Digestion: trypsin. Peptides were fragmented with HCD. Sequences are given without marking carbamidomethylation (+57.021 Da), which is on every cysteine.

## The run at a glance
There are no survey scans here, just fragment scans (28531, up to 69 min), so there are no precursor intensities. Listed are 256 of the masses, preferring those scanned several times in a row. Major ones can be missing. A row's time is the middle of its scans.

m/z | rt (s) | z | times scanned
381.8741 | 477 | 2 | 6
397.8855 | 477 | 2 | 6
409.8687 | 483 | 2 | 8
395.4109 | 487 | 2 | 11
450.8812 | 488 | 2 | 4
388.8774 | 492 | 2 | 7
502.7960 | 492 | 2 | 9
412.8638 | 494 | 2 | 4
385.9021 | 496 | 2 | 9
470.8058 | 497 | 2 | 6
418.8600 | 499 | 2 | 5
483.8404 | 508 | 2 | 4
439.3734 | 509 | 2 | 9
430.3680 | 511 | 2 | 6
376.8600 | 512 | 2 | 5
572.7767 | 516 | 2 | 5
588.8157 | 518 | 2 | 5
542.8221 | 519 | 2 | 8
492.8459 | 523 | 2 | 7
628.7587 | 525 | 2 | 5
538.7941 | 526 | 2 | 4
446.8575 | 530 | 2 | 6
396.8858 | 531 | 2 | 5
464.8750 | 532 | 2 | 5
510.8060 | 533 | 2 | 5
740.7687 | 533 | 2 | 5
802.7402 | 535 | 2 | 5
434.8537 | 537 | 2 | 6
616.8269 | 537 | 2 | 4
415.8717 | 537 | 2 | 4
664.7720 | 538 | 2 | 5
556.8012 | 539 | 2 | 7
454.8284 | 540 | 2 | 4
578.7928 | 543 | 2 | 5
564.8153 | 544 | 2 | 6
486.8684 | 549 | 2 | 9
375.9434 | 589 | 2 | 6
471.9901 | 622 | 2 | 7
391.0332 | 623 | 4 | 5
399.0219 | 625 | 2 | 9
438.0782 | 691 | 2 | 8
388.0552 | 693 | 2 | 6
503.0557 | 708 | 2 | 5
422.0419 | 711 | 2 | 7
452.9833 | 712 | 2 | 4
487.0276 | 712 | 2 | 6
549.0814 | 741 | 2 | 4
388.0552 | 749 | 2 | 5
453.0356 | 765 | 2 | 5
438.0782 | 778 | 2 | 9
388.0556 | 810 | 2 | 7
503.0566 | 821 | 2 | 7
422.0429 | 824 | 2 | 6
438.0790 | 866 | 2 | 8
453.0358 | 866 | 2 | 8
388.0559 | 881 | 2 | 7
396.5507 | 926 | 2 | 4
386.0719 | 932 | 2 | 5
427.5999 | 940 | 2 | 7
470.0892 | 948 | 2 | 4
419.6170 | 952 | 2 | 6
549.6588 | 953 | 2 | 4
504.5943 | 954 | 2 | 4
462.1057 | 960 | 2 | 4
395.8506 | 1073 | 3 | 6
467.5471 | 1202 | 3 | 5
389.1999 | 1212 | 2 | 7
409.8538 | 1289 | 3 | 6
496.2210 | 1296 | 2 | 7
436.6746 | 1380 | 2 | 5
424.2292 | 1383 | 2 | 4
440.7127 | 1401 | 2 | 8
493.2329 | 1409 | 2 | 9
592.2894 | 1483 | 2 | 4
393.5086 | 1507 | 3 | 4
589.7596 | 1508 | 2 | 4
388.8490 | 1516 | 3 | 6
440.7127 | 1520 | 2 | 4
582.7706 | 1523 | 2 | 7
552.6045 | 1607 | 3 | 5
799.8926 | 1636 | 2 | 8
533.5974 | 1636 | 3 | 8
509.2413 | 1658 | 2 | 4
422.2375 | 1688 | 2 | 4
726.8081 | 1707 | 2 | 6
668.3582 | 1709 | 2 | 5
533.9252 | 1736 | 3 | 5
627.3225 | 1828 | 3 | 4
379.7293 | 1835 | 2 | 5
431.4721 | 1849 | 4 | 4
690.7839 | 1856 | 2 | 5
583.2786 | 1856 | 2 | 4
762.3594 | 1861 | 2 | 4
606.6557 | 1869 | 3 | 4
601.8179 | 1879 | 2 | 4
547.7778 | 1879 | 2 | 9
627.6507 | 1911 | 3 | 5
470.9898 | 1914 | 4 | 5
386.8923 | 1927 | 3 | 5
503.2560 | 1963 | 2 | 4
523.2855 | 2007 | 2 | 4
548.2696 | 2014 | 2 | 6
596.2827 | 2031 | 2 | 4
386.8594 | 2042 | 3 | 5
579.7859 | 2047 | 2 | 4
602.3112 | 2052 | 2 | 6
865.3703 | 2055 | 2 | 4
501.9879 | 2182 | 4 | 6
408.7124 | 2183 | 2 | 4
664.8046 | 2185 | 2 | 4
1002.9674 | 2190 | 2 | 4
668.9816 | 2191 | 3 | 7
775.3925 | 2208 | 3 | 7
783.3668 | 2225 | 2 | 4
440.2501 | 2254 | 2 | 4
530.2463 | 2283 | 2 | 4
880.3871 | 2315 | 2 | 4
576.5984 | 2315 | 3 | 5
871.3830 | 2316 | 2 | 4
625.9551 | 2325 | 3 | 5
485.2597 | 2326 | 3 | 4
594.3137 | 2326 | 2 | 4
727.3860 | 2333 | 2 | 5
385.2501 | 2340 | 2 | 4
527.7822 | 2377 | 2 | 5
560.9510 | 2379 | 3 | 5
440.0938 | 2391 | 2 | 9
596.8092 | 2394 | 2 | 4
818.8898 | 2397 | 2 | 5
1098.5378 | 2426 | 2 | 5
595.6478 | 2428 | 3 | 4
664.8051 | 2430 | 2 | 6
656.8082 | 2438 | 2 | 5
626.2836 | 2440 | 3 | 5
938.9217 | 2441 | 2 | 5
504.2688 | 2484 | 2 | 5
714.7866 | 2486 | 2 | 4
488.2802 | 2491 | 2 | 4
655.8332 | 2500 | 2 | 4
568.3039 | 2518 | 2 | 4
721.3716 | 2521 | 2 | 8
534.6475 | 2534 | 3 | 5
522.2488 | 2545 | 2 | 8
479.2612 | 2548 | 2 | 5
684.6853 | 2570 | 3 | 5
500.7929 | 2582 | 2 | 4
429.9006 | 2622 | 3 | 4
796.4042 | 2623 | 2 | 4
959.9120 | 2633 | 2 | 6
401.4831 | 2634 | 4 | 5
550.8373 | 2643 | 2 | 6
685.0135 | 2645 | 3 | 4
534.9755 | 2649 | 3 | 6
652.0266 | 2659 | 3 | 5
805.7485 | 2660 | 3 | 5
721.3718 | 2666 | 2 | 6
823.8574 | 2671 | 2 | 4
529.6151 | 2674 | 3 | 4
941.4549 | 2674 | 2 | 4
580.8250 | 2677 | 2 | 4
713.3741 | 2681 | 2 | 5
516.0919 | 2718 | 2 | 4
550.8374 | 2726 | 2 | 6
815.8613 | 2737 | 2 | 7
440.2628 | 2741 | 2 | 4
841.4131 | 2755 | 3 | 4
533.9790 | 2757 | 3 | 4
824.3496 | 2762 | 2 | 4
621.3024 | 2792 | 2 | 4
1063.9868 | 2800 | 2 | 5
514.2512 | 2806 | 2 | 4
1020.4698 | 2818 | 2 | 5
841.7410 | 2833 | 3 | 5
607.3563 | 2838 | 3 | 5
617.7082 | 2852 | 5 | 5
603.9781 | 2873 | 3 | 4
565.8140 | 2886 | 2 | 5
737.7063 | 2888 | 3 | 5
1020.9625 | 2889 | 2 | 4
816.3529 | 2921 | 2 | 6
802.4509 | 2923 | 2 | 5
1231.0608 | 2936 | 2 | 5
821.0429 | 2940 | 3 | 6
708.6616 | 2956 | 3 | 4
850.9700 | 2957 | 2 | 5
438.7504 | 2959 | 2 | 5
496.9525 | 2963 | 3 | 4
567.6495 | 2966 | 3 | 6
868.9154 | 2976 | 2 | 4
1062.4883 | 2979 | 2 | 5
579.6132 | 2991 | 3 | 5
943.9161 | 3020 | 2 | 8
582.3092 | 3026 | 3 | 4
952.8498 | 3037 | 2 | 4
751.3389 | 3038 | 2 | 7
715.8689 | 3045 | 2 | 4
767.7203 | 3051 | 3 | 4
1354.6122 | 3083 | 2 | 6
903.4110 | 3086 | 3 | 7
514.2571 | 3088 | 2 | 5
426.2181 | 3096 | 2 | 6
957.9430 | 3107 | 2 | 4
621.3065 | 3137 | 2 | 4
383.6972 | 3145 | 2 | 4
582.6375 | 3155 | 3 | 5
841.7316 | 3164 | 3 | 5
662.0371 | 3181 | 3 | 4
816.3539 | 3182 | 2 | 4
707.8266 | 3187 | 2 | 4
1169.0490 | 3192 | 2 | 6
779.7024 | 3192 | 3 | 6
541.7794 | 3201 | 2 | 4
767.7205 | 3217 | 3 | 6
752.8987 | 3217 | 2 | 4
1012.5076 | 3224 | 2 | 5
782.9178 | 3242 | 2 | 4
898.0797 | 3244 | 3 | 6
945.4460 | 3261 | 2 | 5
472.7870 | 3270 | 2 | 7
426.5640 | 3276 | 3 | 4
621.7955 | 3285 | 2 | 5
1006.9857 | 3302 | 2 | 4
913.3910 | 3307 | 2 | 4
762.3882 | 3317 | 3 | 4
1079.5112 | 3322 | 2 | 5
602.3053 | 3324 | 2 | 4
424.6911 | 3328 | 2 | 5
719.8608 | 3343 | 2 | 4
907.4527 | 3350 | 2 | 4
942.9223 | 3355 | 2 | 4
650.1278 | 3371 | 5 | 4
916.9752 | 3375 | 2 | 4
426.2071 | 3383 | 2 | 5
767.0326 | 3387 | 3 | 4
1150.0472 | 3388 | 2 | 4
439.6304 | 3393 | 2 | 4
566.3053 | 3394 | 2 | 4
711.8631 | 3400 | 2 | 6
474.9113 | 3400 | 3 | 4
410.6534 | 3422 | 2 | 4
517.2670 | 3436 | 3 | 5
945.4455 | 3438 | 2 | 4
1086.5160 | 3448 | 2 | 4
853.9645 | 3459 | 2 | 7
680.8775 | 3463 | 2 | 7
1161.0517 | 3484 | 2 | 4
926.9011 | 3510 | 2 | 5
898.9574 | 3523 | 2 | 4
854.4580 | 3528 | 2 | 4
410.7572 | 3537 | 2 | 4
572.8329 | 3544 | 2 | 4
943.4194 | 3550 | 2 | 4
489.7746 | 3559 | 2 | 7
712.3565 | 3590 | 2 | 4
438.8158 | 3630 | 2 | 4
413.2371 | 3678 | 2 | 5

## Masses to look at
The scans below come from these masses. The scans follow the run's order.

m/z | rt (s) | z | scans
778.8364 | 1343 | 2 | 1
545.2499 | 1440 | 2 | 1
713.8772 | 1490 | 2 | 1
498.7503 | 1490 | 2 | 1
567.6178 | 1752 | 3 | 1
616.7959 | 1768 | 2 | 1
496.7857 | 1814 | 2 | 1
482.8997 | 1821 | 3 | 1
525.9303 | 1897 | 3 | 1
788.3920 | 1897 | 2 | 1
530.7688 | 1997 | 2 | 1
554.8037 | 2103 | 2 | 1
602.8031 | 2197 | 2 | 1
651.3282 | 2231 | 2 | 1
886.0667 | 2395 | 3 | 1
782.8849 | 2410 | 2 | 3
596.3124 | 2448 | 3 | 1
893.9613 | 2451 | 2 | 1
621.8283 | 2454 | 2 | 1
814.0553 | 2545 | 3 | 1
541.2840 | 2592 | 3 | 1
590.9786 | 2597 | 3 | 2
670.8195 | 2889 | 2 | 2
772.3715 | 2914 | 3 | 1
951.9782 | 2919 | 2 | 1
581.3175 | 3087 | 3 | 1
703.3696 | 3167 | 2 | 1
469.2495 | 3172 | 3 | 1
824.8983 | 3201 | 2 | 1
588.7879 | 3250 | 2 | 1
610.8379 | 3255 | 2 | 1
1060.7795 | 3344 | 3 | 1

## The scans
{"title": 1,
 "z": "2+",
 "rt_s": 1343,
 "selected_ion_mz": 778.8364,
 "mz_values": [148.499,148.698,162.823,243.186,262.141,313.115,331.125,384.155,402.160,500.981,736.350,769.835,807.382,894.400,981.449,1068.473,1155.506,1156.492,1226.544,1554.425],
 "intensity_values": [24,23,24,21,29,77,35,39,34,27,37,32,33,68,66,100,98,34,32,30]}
Suggested sequence: ESNASSSSAGSSKDDK
Match confidence: firm
Explained peaks: 1068.473 [y11]; 1155.506 [y12]; 313.115 [b3-H2O]; 894.400 [y9]; 981.449 [y10]; 384.155 [b4-H2O]; 736.350 [y7]; 331.125 [b3]; 402.160 [b4]; 807.382 [y8]; 769.835 [parent-H2O 2+]; 1226.544 [y13]; 262.141 [y2]

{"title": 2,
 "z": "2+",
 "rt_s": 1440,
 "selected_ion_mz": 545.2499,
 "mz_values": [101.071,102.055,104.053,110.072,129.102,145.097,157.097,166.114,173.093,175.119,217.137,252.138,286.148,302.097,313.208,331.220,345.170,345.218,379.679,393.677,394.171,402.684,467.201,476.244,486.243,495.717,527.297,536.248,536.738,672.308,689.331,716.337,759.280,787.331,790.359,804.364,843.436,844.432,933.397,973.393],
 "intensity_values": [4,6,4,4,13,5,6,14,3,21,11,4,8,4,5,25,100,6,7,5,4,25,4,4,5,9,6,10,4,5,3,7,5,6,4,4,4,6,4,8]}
Suggested sequence: VGEN(deam)GEGDRR
Match confidence: firm
Explained peaks: 345.170 [y6 2+]; 402.684 [y7 2+]; 331.220 [y2]; 175.119 [y1]; 129.102 [a2]; 536.248 [parent-H2O 2+]; 495.717 [y9 2+]; 973.393 [y9-NH3]; 157.097 [b2]; 102.055 [immonium E]; 787.331 [y7-NH3]; 759.280 [b8]; 393.677 [y7-H2O 2+]; 486.243 [y4-NH3]; 672.308 [y6-NH3]; 313.208 [y2-H2O]; 394.171 [y7-NH3 2+]; 933.397 [y8]; 536.738 [parent-NH3 2+]; 467.201 [y8 2+]; 804.364 [y7]; 302.097 [int(GEN(deam))]; 689.331 [y6]

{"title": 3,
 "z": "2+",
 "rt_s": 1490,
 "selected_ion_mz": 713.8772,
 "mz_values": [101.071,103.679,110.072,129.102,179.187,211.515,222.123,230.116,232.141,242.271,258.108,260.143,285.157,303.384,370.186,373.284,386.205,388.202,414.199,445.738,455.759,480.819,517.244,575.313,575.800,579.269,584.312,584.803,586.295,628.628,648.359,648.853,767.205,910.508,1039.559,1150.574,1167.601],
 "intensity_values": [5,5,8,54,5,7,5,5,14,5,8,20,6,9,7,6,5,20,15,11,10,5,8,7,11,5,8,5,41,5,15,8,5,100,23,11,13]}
Suggested sequence: MKQEPVKPQEGR
Match confidence: firm
Explained peaks: 910.508 [y8]; 586.295 [y5]; 1039.559 [y9]; 388.202 [b3]; 260.143 [b2]; 648.359 [y11 2+]; 232.141 [y2]; 1167.601 [y10]; 575.800 [y10-NH3 2+]; 1150.574 [y10-NH3]; 455.759 [y8 2+]; 584.312 [y10 2+]; 517.244 [b4]; 258.108 [int(QE)]; 575.313 [y10-H2O 2+]; 370.186 [b3-H2O]; 230.116 [int(QE-CO)]; 101.071 [immonium Q]; 386.205 [int(KQE)]

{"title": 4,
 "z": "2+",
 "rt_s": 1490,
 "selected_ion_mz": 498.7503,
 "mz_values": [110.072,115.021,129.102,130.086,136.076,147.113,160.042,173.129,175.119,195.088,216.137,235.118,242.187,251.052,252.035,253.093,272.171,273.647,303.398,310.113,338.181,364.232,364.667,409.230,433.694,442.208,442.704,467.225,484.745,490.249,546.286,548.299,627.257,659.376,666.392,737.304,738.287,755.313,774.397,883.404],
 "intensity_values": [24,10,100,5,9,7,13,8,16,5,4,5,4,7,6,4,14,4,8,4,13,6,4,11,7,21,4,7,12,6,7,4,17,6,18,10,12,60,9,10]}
Suggested sequence: IKQCEYR
Match confidence: firm
Explained peaks: 755.313 [y5]; 442.208 [y6 2+]; 627.257 [y4]; 175.119 [y1]; 338.181 [y2]; 738.287 [y5-NH3]; 883.404 [y6]; 737.304 [y5-H2O]; 136.076 [immonium Y]; 467.225 [y3]; 433.694 [y6-NH3 2+]; 242.187 [b2]

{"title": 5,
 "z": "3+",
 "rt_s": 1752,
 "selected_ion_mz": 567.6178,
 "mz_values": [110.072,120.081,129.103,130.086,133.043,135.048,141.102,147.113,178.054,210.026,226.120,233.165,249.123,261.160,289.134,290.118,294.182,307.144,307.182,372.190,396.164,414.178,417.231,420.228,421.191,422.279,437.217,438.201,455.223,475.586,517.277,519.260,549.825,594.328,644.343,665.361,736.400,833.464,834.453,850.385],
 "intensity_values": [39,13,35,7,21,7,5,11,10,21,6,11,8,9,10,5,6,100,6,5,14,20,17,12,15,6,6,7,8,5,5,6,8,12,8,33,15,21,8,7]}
Suggested sequence: EFHPDKNPAAGDKFK
Match confidence: firm
Explained peaks: 110.072 [immonium H]; 129.103 [y1-H2O]; 665.361 [y6]; 833.464 [y8]; 414.178 [b3]; 417.231 [y8 2+]; 736.400 [y7]; 396.164 [b3-H2O]; 120.081 [immonium F]; 594.328 [y5]; 147.113 [y1]; 644.343 [y12 2+]; 249.123 [a2]; 850.385 [b7-H2O]; 130.086 [y1-NH3]; 294.182 [y2]; 422.279 [y3]; 372.190 [int(AGDK)]; 475.586 [y13 3+]

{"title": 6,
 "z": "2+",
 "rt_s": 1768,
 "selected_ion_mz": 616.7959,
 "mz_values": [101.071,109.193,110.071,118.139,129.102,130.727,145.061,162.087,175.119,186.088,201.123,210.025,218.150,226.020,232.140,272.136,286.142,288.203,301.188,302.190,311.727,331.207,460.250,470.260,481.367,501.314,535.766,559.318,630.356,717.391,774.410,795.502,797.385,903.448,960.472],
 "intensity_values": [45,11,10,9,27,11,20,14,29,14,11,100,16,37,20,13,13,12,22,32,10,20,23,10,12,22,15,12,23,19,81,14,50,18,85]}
Suggested sequence: SGQGEGSAVEVGR
Match confidence: firm
Explained peaks: 960.472 [y10]; 774.410 [y8]; 101.071 [immonium Q]; 175.119 [y1]; 630.356 [y6]; 460.250 [y4]; 232.140 [y2]; 145.061 [b2]; 331.207 [y3]; 717.391 [y7]; 903.448 [y9]; 535.766 [y11-H2O 2+]; 186.088 [int(GQ)]; 559.318 [y5]

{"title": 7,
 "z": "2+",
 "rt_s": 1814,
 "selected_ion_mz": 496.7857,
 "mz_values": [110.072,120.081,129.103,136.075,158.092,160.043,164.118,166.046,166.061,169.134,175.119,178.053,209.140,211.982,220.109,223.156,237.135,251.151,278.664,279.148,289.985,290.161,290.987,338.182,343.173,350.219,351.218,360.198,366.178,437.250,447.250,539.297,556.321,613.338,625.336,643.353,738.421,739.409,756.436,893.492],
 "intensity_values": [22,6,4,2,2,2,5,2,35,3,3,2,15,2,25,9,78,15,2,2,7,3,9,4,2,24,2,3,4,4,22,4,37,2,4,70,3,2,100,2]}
Suggested sequence: VHLSPVAGGR
Match confidence: firm
Explained peaks: 756.436 [y8]; 237.135 [b2]; 643.353 [y7]; 556.321 [y6]; 350.219 [b3]; 447.250 [y9 2+]; 110.072 [immonium H]; 209.140 [a2]; 251.151 [int(HL)]; 223.156 [int(HL-CO)]; 437.250 [b4]; 338.182 [int(HLS)]; 539.297 [y6-NH3]; 625.336 [y7-H2O]; 175.119 [y1]; 738.421 [y8-H2O]; 360.198 [y4]; 739.409 [y8-NH3]; 893.492 [y9]; 158.092 [y1-NH3]; 278.664 [y6 2+]; 343.173 [y4-NH3]

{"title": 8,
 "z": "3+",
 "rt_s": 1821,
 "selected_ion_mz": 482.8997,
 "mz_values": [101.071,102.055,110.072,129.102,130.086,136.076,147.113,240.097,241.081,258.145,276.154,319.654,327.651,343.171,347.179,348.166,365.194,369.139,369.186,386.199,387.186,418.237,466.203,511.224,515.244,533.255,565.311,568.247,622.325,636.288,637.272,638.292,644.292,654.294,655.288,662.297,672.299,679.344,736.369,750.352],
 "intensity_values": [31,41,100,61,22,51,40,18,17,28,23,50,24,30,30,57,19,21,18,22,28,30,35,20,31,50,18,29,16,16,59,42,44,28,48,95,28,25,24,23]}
Suggested sequence: QVHYGSLEEQEK
Match confidence: firm
Explained peaks: 110.072 [immonium H]; 662.297 [y5]; 129.102 [y1-H2O]; 348.166 [b3-NH3]; 136.076 [immonium Y]; 533.255 [y4]; 655.288 [b6-NH3]; 644.292 [y5-H2O]; 102.055 [immonium E]; 147.113 [y1]; 515.244 [y4-H2O]; 101.071 [a1]; 347.179 [b3-H2O]; 568.247 [b5-NH3]; 654.294 [b6-H2O]; 258.145 [y2-H2O]; 387.186 [y3-NH3]; 327.651 [b6-H2O 2+]; 276.154 [y2]; 130.086 [y1-NH3]; 386.199 [y3-H2O]; 511.224 [b4-NH3]; 365.194 [b3]

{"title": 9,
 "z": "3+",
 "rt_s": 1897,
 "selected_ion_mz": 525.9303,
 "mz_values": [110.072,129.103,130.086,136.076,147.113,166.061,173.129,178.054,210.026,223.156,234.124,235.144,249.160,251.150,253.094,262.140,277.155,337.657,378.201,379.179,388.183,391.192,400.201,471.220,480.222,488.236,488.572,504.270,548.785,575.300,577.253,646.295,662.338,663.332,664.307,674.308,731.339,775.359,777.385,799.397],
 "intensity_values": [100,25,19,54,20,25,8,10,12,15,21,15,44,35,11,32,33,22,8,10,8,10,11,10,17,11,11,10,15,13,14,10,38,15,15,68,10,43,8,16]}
Suggested sequence: LHDNPSLHSALEDK
Match confidence: firm
Explained peaks: 110.072 [immonium H]; 662.338 [y6]; 251.150 [b2]; 262.140 [y2]; 129.103 [y1-H2O]; 147.113 [y1]; 130.086 [y1-NH3]; 480.222 [b4]; 799.397 [y7]; 664.307 [b6]; 223.156 [a2]; 548.785 [y10 2+]; 575.300 [y5]; 488.572 [y13 3+ 13C]; 400.201 [y7 2+]; 253.094 [int(HD)]; 488.236 [y13 3+]; 504.270 [y4]; 646.295 [b6-H2O]; 391.192 [y7-H2O 2+]; 777.385 [b7]

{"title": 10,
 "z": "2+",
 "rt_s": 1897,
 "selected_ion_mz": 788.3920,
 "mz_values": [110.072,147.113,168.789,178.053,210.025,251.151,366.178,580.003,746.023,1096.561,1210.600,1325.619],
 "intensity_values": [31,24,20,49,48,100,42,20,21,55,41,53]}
Suggested sequence: LHDNPSLHSALEDK
Match confidence: good
Explained peaks: 251.151 [b2]; 1096.561 [y10]; 1325.619 [y12]; 366.178 [b3]; 1210.600 [y11]; 110.072 [immonium H]; 147.113 [y1]

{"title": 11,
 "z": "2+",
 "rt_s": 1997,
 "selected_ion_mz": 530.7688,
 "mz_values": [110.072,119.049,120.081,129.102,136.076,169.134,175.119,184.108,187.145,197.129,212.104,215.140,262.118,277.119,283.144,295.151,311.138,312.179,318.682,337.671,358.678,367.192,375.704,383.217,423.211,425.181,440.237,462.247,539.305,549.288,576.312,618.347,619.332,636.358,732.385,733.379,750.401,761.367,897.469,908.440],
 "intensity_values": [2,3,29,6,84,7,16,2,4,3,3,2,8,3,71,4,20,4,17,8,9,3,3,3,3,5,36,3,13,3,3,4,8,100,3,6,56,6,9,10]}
Suggested sequence: YFNPVGAHR
Match confidence: firm
Explained peaks: 636.358 [y6]; 136.076 [immonium Y]; 283.144 [a2]; 750.401 [y7]; 440.237 [y4]; 120.081 [immonium F]; 311.138 [b2]; 318.682 [y6 2+]; 175.119 [y1]; 539.305 [y5]; 897.469 [y8]; 262.118 [int(FN)]; 619.332 [y6-NH3]; 169.134 [int(PV-CO)]; 733.379 [y7-NH3]; 425.181 [b3]; 295.151 [y2-NH3]; 312.179 [y2]; 375.704 [y7 2+]; 383.217 [y3]; 423.211 [y4-NH3]; 197.129 [int(PV)]; 367.192 [y7-NH3 2+]; 212.104 [int(NP)]; 462.247 [int(PVGAH)]; 184.108 [int(NP-CO)]; 110.072 [immonium H]

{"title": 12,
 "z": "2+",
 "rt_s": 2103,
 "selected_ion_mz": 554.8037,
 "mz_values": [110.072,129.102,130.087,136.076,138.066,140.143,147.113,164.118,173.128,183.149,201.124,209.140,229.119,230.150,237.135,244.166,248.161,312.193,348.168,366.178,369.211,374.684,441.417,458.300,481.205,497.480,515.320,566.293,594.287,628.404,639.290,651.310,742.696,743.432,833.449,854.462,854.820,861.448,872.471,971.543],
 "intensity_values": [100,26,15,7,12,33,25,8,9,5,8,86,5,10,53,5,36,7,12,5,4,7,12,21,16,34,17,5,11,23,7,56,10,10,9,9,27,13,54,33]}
Suggested sequence: HVEDLGPLTK
Match confidence: firm
Explained peaks: 110.072 [immonium H]; 209.140 [a2]; 651.310 [b6]; 872.471 [y8]; 237.135 [b2]; 248.161 [y2]; 971.543 [y9]; 129.102 [y1-H2O]; 147.113 [y1]; 628.404 [y6]; 458.300 [y4]; 515.320 [y5]; 481.205 [b4]; 130.087 [y1-NH3]; 861.448 [b8]; 348.168 [b3-H2O]; 594.287 [b5]; 230.150 [y2-H2O]; 743.432 [y7]; 833.449 [a8]; 854.462 [y8-H2O]; 201.124 [int(VE-CO)]; 312.193 [int(PLT)]; 374.684 [b7 2+]; 566.293 [a5]; 366.178 [b3]; 229.119 [int(VE)]; 369.211 [int(GPLT)]

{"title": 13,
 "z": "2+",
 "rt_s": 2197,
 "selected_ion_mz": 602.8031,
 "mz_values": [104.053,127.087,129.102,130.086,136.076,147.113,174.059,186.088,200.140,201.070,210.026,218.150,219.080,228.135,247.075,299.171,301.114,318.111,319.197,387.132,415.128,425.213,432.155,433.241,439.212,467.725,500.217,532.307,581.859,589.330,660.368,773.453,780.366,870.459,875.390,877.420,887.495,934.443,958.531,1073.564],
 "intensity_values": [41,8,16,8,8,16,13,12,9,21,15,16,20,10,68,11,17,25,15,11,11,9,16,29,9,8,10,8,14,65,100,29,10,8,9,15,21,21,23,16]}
Suggested sequence: MDANLAGVNTAK
Match confidence: firm
Explained peaks: 660.368 [y7]; 247.075 [b2]; 589.330 [y6]; 104.053 [immonium M]; 433.241 [y4]; 773.453 [y8]; 318.111 [b3]; 958.531 [y10]; 887.495 [y9]; 219.080 [a2]; 301.114 [int(DAN)]; 1073.564 [y11]; 147.113 [y1]; 432.155 [b4]; 129.102 [y1-H2O]; 218.150 [y2]; 319.197 [y3]; 186.088 [int(AN)]; 299.171 [int(ANL)]; 415.128 [b4-NH3]; 228.135 [int(NL)]; 200.140 [y2-H2O]; 130.086 [y1-NH3]; 532.307 [y5]

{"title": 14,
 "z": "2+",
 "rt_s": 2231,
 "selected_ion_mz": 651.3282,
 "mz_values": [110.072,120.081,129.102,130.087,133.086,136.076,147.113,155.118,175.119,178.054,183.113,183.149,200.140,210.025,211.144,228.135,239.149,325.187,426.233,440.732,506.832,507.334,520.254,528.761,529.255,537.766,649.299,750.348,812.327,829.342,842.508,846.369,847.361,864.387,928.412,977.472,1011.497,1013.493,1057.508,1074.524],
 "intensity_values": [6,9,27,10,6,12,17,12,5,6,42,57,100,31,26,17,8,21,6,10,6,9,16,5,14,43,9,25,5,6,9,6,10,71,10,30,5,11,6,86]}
Suggested sequence: NLPLNTECNVK
Match confidence: firm
Explained peaks: 200.140 [a2]; 1074.524 [y9]; 864.387 [y7]; 183.149 [int(LP-CO)]; 537.766 [y9 2+]; 977.472 [y8]; 129.102 [y1-H2O]; 211.144 [int(LP)]; 750.348 [y6]; 325.187 [b3]; 147.113 [y1]; 228.135 [b2]; 520.254 [y4]; 529.255 [y9-NH3 2+]; 130.087 [y1-NH3]; 847.361 [y7-NH3]; 649.299 [y5]; 1057.508 [y9-NH3]; 426.233 [int(PLNT)]; 528.761 [y9-H2O 2+]

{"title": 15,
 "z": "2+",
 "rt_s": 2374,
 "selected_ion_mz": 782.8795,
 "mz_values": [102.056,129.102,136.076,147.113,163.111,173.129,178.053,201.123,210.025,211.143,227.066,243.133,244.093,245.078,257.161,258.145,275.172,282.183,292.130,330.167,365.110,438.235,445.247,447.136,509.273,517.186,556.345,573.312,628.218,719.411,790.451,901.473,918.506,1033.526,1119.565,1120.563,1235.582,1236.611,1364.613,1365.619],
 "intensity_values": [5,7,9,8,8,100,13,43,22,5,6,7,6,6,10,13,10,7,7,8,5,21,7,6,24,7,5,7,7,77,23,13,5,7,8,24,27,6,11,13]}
Suggested sequence: SLEDSDQAPLAYQK
Match confidence: firm
Explained peaks: 173.129 [a2]; 719.411 [y6]; 201.123 [b2]; 1235.582 [y11]; 1120.563 [y10]; 509.273 [y4]; 790.451 [y7]; 438.235 [y3]; 1365.619 [y12 13C]; 258.145 [y2-NH3]; 901.473 [y8-NH3]; 1364.613 [y12]; 275.172 [y2]; 257.161 [y2-H2O]; 136.076 [immonium Y]; 147.113 [y1]; 330.167 [b3]; 292.130 [int(YQ)]; 243.133 [int(LE)]; 1033.526 [y9]; 282.183 [int(APL)]; 129.102 [y1-H2O]; 445.247 [int(PLAY)]; 227.066 [int(ED-H2O)]; 245.078 [int(ED)]; 244.093 [int(DQ)]; 447.136 [int(EDSD)]; 102.056 [immonium E]; 211.143 [int(PL)]; 918.506 [y8]

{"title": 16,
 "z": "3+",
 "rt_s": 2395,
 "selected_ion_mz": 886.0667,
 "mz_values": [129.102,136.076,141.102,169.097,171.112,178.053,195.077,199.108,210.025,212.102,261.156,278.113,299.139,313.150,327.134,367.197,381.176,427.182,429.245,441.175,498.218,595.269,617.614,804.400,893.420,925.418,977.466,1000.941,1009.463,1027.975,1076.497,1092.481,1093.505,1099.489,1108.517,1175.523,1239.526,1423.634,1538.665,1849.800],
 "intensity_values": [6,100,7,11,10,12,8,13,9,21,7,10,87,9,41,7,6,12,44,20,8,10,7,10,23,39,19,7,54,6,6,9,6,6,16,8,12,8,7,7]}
Suggested sequence: YYNPTPAPDVDAIM(ox)CQSCKPANK
Match confidence: firm
Explained peaks: 136.076 [immonium Y]; 299.139 [a2]; 1009.463 [y18 2+]; 429.245 [y4]; 327.134 [b2]; 925.418 [y16 2+]; 893.420 [y16-CH4SO 2+]; 212.102 [int(NP)]; 441.175 [b3]; 977.466 [y18-CH4SO 2+]; 1108.517 [y20 2+]; 199.108 [int(PT)]; 427.182 [int(PDVD)]; 1239.526 [y10]; 169.097 [int(PA)]; 171.112 [int(PT-CO)]; 278.113 [int(YN)]; 595.269 [int(PAPDVD)]; 804.400 [y7]; 313.150 [int(NPT)]; 1092.481 [y9]; 498.218 [int(PDVDA)]; 1423.634 [y12]; 1175.523 [y10-CH4SO]; 141.102 [int(PA-CO)]; 1538.665 [y13]; 367.197 [int(PTPA)]; 261.156 [y2]; 1000.941 [y18-NH3 2+]; 1849.800 [y16]; 381.176 [int(PAPD)]; 129.102 [y1-H2O]; 1099.489 [y20-H2O 2+]

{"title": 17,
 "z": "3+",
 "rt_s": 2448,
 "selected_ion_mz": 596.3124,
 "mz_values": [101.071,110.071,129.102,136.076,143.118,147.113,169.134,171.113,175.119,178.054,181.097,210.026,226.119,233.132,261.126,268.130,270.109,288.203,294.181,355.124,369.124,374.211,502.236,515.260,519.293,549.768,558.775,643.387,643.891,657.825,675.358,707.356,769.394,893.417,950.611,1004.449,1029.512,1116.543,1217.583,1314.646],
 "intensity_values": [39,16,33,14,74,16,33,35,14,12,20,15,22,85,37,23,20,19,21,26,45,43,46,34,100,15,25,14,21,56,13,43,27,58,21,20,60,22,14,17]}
Suggested sequence: M(ox)IIVPTSPYSHQELR
Match confidence: firm
Explained peaks: 233.132 [a2]; 1029.512 [y8]; 657.825 [y11 2+]; 374.211 [b3]; 707.356 [y12 2+]; 101.071 [immonium Q]; 261.126 [b2]; 515.260 [y8 2+]; 769.394 [y6]; 558.775 [y9 2+]; 1116.543 [y9]; 288.203 [y2]; 1314.646 [y11]; 110.071 [immonium H]; 549.768 [y9-H2O 2+]; 136.076 [immonium Y]; 175.119 [y1]; 1217.583 [y10]

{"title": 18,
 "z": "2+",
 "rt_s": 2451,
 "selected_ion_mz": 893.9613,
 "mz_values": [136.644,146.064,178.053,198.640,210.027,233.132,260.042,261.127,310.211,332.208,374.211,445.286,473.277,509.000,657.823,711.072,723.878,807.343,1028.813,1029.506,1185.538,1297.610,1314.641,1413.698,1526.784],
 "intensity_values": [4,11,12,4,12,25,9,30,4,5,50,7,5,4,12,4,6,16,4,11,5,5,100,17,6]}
Same neutral mass as scan 17, in a different charge state and at about the same time. Shared peaks include scan 17's b2, b3, y8, y11 and y11 2+.
Suggested sequence: M(ox)IIVPTSPYSHQELR
Match confidence: good
Explained peaks: 1314.641 [y11]; 374.211 [b3]; 261.127 [b2]; 233.132 [a2]; 1413.698 [y12]; 657.823 [y11 2+]; 1029.506 [y8]; 445.286 [a4]; 1526.784 [y13]; 473.277 [b4]; 1297.610 [y11-NH3]; 310.211 [b3-CH4SO]

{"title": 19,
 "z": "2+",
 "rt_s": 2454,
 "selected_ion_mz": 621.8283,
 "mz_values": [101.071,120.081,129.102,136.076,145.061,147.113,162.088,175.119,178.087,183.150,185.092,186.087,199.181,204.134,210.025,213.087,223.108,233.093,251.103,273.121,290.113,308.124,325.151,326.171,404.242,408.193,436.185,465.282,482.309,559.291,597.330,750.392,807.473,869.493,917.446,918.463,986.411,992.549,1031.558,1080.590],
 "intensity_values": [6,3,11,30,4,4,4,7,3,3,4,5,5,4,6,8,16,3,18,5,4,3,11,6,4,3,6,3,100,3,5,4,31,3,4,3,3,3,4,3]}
Suggested sequence: YSGQPLDPPLR
Match confidence: firm
Explained peaks: 482.309 [y4]; 807.473 [y7]; 136.076 [immonium Y]; 251.103 [b2]; 223.108 [a2]; 213.087 [int(DP)]; 175.119 [y1]; 326.171 [int(PLD)]; 436.185 [b4]; 101.071 [immonium Q]; 273.121 [int(SGQ)]; 186.087 [int(GQ)]; 597.330 [y5]; 185.092 [int(DP-CO)]; 404.242 [y7 2+]; 290.113 [b3-H2O]; 145.061 [int(SG)]; 465.282 [y4-NH3]; 233.093 [b2-H2O]; 308.124 [b3]; 992.549 [y9]

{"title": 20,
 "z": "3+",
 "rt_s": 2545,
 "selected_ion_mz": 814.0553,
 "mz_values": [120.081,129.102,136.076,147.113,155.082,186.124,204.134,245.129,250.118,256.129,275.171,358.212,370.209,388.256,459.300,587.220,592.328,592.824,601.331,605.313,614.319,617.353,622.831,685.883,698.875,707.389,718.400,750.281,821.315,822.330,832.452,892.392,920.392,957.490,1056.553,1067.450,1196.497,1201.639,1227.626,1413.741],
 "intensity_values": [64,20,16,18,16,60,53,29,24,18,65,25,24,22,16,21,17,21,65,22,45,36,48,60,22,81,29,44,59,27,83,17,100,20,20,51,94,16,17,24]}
Suggested sequence: NYGDHYAVFEPGTRN(deam)TGTAIAGK
Match confidence: good
Explained peaks: 920.392 [b8]; 1196.497 [b10]; 275.171 [y3]; 120.081 [immonium F]; 186.124 [y2-H2O]; 821.315 [b7]; 204.134 [y2]; 1067.450 [b9]; 622.831 [y13 2+]; 614.319 [y13-NH3 2+]; 750.281 [b6]; 617.353 [y7]; 718.400 [y8]; 250.118 [a2]; 388.256 [y4]; 587.220 [b5]; 129.102 [y1-H2O]; 256.129 [int(PGT)]; 147.113 [y1]; 1227.626 [y13-NH3]; 892.392 [a8]; 136.076 [immonium Y]; 459.300 [y5]; 155.082 [int(PG)]

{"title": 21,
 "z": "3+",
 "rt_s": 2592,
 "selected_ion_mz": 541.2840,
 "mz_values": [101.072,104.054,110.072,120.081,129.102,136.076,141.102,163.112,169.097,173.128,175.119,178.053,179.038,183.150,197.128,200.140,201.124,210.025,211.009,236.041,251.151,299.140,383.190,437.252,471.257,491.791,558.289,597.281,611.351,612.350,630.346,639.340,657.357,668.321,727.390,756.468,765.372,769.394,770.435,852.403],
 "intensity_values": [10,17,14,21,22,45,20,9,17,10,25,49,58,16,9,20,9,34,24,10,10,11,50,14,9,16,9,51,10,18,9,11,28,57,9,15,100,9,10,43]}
Suggested sequence: NLKDSVLSPACYVR
Match confidence: firm
Explained peaks: 765.372 [y6]; 668.321 [y5]; 597.281 [y4]; 383.190 [y6 2+]; 136.076 [immonium Y]; 852.403 [y7]; 657.357 [b6]; 175.119 [y1]; 200.140 [a2]; 141.102 [int(PA-CO)]; 169.097 [int(PA)]; 437.252 [y3]; 639.340 [b6-H2O]; 770.435 [b7]; 173.128 [int(LS-CO)]; 471.257 [b4]; 558.289 [b5]; 201.124 [int(LS)]

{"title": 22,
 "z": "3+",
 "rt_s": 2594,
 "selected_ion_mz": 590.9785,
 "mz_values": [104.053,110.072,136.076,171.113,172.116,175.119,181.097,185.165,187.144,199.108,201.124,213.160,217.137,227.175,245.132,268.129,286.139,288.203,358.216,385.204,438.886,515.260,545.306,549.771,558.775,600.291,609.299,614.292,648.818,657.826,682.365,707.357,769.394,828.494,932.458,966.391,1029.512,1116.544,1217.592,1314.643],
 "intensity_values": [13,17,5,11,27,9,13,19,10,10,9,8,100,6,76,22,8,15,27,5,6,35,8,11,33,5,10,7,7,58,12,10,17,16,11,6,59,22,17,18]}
Compared with scan 18, the neutral mass is about 15.99 Da lighter. Recurring here: that scan's y8, y11 and y11 2+. Shifted by that mass: that scan's b2 to 245.132, b3 to 358.216.
Suggested sequence: MIIVPTSPYSHQELR
Match confidence: firm
Explained peaks: 217.137 [a2]; 245.132 [b2]; 1029.512 [y8]; 657.826 [y11 2+]; 515.260 [y8 2+]; 558.775 [y9 2+]; 358.216 [b3]; 268.129 [int(PTS-H2O)]; 1116.544 [y9]; 185.165 [int(IV-CO)]; 1314.643 [y11]; 110.072 [immonium H]; 769.394 [y6]; 1217.592 [y10]; 288.203 [y2]; 104.053 [immonium M]; 181.097 [int(PT-H2O)]; 682.365 [y5]; 171.113 [int(PT-CO)]; 549.771 [y9-H2O 2+]; 932.458 [y7]; 609.299 [y10 2+]; 707.357 [y12 2+]; 199.108 [int(PT)]; 175.119 [y1]; 286.139 [int(PTS)]; 545.306 [y4]; 213.160 [int(IV)]; 648.818 [y11-H2O 2+]; 227.175 [int(II)]; 600.291 [y10-H2O 2+]; 136.076 [immonium Y]; 385.204 [y6 2+]

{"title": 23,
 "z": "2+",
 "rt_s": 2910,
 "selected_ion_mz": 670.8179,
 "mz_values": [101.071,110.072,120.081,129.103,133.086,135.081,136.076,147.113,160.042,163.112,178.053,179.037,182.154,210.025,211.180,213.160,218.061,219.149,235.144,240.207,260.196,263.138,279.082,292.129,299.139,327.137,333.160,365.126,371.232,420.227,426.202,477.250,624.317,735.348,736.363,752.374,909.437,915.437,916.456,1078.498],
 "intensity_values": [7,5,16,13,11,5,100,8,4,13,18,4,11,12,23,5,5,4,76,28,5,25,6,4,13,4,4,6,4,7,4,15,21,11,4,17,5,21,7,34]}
Suggested sequence: YVYYQFGCLK
Match confidence: firm
Explained peaks: 136.076 [immonium Y]; 235.144 [a2]; 1078.498 [y8]; 263.138 [b2]; 624.317 [y5]; 915.437 [y7]; 752.374 [y6]; 120.081 [immonium F]; 477.250 [y4]; 129.103 [y1-H2O]; 735.348 [y6-NH3]; 147.113 [y1]; 420.227 [y3]; 101.071 [immonium Q]; 365.126 [int(FGC)]; 260.196 [y2]; 218.061 [int(GC)]; 292.129 [int(YQ)]; 426.202 [b3]

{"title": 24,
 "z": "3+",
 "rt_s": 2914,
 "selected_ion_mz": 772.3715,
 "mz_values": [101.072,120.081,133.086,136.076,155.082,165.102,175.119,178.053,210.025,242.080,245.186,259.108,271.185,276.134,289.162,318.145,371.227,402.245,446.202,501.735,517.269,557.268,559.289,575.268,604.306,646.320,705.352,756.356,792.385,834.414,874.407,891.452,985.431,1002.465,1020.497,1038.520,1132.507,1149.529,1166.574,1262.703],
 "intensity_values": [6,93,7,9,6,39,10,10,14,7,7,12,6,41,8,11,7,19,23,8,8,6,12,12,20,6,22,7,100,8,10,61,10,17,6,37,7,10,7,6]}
Suggested sequence: FQPGYQLSNNQFVSTSDINR
Match confidence: firm
Explained peaks: 792.385 [y7]; 120.081 [immonium F]; 891.452 [y8]; 276.134 [b2]; 1038.520 [y9]; 446.202 [int(QPGY)]; 705.352 [y6]; 604.306 [y5]; 402.245 [y3]; 259.108 [b2-NH3]; 559.289 [int(PGYQL)]; 318.145 [int(PGY)]; 1149.529 [b10]; 175.119 [y1]; 136.076 [immonium Y]; 834.414 [b7]; 289.162 [y2]; 517.269 [y4]; 1132.507 [b10-NH3]; 1166.574 [y10]; 101.072 [immonium Q]; 1020.497 [y18 2+]; 155.082 [int(PG)]; 646.320 [int(PGYQLS)]

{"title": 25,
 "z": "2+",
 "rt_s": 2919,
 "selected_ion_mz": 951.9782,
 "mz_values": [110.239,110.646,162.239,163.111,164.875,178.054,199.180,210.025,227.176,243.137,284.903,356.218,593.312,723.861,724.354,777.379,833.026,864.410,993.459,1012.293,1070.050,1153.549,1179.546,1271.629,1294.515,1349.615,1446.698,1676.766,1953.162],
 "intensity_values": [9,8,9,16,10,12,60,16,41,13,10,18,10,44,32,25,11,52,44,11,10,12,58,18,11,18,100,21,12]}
Suggested sequence: IIETPGLWESGGSSSNIR
Match confidence: good
Explained peaks: 1446.698 [y14]; 199.180 [a2]; 1179.546 [y11]; 864.410 [y9]; 993.459 [y10]; 723.861 [y14 2+]; 227.176 [b2]; 777.379 [y8]; 1676.766 [y16]; 356.218 [b3]

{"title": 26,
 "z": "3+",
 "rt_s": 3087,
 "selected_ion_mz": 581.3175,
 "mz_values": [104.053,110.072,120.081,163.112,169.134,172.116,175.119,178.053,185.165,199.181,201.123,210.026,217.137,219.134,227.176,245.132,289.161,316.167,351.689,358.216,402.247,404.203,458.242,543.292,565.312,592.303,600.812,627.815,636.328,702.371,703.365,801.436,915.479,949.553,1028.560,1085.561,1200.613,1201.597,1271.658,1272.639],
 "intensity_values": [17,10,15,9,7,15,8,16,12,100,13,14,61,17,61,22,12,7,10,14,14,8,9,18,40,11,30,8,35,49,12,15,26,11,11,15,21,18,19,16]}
Suggested sequence: LIMLAN(deam)GLNVHYINR
Match confidence: firm
Explained peaks: 199.181 [a2]; 217.137 [int(IM-CO)]; 227.176 [b2]; 702.371 [y5]; 565.312 [y4]; 636.328 [y11 2+]; 600.812 [y10 2+]; 915.479 [y7]; 245.132 [int(IM)]; 1200.613 [y10]; 1271.658 [y11]; 543.292 [y9 2+]; 104.053 [immonium M]; 801.436 [y6]; 402.247 [y3]; 358.216 [b3]; 289.161 [y2]; 592.303 [y10-NH3 2+]; 1028.560 [y8]; 110.072 [immonium H]; 351.689 [y5 2+]; 458.242 [y7 2+]; 627.815 [y11-NH3 2+]; 175.119 [y1]; 316.167 [int(MLA)]

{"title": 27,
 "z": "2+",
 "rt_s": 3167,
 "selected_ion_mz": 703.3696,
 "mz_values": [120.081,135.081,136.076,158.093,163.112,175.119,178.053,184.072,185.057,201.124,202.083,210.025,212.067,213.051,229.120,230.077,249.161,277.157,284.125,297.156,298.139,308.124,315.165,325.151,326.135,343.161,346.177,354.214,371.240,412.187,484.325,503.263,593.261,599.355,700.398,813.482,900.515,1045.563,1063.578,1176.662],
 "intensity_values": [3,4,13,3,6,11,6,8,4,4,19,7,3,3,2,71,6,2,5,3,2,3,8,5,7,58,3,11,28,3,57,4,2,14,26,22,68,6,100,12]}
Suggested sequence: NDIYSLTDIPVR
Match confidence: firm
Explained peaks: 1063.578 [y9]; 230.077 [b2]; 900.515 [y8]; 343.161 [b3]; 484.325 [y4]; 371.240 [y3]; 700.398 [y6]; 813.482 [y7]; 202.083 [a2]; 599.355 [y5]; 136.076 [immonium Y]; 1176.662 [y10]; 354.214 [y3-NH3]; 175.119 [y1]; 315.165 [a3]; 326.135 [b3-NH3]; 249.161 [int(IY-CO)]; 1045.563 [y9-H2O]; 325.151 [b3-H2O]; 201.124 [int(SL)]; 213.051 [b2-NH3]; 158.093 [y1-NH3]; 212.067 [b2-H2O]; 593.261 [b5]; 229.120 [int(DI)]; 277.157 [int(IY)]

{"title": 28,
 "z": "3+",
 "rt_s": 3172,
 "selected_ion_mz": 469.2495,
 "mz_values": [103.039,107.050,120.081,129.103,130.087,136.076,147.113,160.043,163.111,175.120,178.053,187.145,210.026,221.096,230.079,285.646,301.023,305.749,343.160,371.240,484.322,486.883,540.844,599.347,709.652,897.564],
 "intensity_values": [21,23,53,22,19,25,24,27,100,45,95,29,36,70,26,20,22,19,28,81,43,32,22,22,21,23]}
Same neutral mass as scan 27, at another charge and at about the same time. The peaks in common include scan 27's b2, b3, y1, y3, y4 and y5.
Suggested sequence: NDIYSLTDIPVR
Match confidence: firm
Explained peaks: 371.240 [y3]; 175.120 [y1]; 484.322 [y4]; 343.160 [b3]; 230.079 [b2]; 136.076 [immonium Y]; 599.347 [y5]

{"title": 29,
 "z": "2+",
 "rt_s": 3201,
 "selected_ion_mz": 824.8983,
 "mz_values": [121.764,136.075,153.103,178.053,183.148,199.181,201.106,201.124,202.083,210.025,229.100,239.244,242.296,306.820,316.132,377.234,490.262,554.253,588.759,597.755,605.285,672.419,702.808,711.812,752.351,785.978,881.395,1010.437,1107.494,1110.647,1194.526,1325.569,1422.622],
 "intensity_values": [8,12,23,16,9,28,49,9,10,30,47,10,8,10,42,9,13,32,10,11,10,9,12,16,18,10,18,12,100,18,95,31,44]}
Suggested sequence: LLPMSPEEFDEVSR
Match confidence: firm
Explained peaks: 1107.494 [y9]; 1194.526 [y10]; 201.106 [int(PM-CO)]; 229.100 [int(PM)]; 1422.622 [y12]; 316.132 [int(PMS)]; 554.253 [y9 2+]; 1325.569 [y11]; 199.181 [a2]; 881.395 [y7]; 752.351 [y6]; 711.812 [y12 2+]; 490.262 [y4]; 702.808 [y12-H2O 2+]; 1010.437 [y8]; 597.755 [y10 2+]; 588.759 [y10-H2O 2+]; 605.285 [y5]

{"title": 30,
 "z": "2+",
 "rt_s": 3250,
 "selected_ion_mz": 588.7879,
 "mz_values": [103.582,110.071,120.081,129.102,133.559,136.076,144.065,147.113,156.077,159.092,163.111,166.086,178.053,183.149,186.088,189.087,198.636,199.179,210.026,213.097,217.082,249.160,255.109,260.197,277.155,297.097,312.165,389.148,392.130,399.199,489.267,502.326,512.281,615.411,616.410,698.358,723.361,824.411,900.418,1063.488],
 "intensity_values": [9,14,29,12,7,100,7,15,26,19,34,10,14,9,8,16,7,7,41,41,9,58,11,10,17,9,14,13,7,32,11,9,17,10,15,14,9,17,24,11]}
Suggested sequence: LYSDWLSVGH
Match confidence: firm
Explained peaks: 136.076 [immonium Y]; 249.160 [a2]; 213.097 [y2]; 399.199 [y4]; 156.077 [y1]; 900.418 [y8]; 159.092 [immonium W]; 512.281 [y5]; 277.155 [b2]; 110.071 [immonium H]; 312.165 [y3]; 698.358 [y6]; 1063.488 [y9]

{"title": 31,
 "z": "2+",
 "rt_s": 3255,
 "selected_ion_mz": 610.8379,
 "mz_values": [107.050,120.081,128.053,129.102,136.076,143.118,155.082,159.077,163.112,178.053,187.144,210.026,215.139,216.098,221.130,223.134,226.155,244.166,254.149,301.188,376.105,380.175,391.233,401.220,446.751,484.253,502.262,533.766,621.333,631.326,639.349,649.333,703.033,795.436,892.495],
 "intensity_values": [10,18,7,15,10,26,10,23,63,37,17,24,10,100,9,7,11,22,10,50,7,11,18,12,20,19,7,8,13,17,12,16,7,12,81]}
Suggested sequence: TGGIPGVFTFPK
Match confidence: firm
Explained peaks: 216.098 [b3]; 892.495 [y8]; 159.077 [b2]; 244.166 [y2]; 446.751 [y8 2+]; 120.081 [immonium F]; 391.233 [y3]; 649.333 [int(PGVFTF)]; 129.102 [y1-H2O]; 621.333 [y5-H2O]; 401.220 [int(PGVF)]; 795.436 [y7]; 639.349 [y5]; 226.155 [y2-H2O]; 254.149 [int(PGV)]; 155.082 [int(PG)]

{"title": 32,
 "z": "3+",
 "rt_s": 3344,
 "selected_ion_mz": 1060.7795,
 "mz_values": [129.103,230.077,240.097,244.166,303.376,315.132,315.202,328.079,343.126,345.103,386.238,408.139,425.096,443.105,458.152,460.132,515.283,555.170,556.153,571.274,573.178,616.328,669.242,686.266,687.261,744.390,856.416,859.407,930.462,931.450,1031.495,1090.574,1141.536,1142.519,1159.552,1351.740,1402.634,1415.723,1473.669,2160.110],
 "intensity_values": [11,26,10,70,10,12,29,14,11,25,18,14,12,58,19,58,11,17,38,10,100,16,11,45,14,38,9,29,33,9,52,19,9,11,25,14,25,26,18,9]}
Suggested sequence: (ac)-ADNDDLLDYEDEEQADQQTADGATEAAPK
Match confidence: firm
Explained peaks: 573.178 [b5]; 244.166 [y2]; 460.132 [int(DNDD)]; 1031.495 [y11]; 686.266 [b6]; 744.390 [y8]; 556.153 [b5-NH3]; 930.462 [y10]; 859.407 [y9]; 315.202 [y3]; 230.077 [int(DN)]; 345.103 [int(DND)]; 1402.634 [y14]; 1159.552 [y12]; 458.152 [b4]; 386.238 [y4]; 1473.669 [y15]; 555.170 [b5-H2O]; 616.328 [y6]; 408.139 [int(DYE)]; 315.132 [a3]; 343.126 [b3]; 1142.519 [y12-NH3]; 515.283 [y5]; 129.103 [y1-H2O]; 669.242 [b6-NH3]; 571.274 [y12-H2O 2+]; 1141.536 [y12-H2O]

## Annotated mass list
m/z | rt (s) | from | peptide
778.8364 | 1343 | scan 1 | ESNASSSSAGSSKDDK
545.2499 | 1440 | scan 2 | VGEN(deam)GEGDRR
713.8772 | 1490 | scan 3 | MKQEPVKPQEGR
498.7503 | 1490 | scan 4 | IKQCEYR
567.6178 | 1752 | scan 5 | EFHPDKNPAAGDKFK
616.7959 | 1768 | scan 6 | SGQGEGSAVEVGR
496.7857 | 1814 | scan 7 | VHLSPVAGGR
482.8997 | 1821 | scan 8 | QVHYGSLEEQEK
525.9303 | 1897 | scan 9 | LHDNPSLHSALEDK
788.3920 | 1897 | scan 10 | LHDNPSLHSALEDK
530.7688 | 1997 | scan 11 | YFNPVGAHR
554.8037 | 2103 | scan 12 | HVEDLGPLTK
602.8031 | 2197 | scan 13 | MDANLAGVNTAK
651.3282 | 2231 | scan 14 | NLPLNTECNVK
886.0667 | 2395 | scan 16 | YYNPTPAPDVDAIM(ox)CQSCKPANK
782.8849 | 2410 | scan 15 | SLEDSDQAPLAYQK
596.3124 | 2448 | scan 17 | M(ox)IIVPTSPYSHQELR
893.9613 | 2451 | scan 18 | M(ox)IIVPTSPYSHQELR
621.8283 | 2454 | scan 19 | YSGQPLDPPLR
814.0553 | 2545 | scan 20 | NYGDHYAVFEPGTRN(deam)TGTAIAGK
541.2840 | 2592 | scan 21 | NLKDSVLSPACYVR
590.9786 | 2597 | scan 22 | MIIVPTSPYSHQELR
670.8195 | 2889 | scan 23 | YVYYQFGCLK
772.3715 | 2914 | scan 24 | FQPGYQLSNNQFVSTSDINR
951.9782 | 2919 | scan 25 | IIETPGLWESGGSSSNIR
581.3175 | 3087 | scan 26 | LIMLAN(deam)GLNVHYINR
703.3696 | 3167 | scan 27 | NDIYSLTDIPVR
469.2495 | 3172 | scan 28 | NDIYSLTDIPVR
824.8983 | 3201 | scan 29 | LLPMSPEEFDEVSR
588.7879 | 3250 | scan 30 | LYSDWLSVGH
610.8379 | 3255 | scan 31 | TGGIPGVFTFPK
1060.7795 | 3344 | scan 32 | (ac)-ADNDDLLDYEDEEQADQQTADGATEAAPK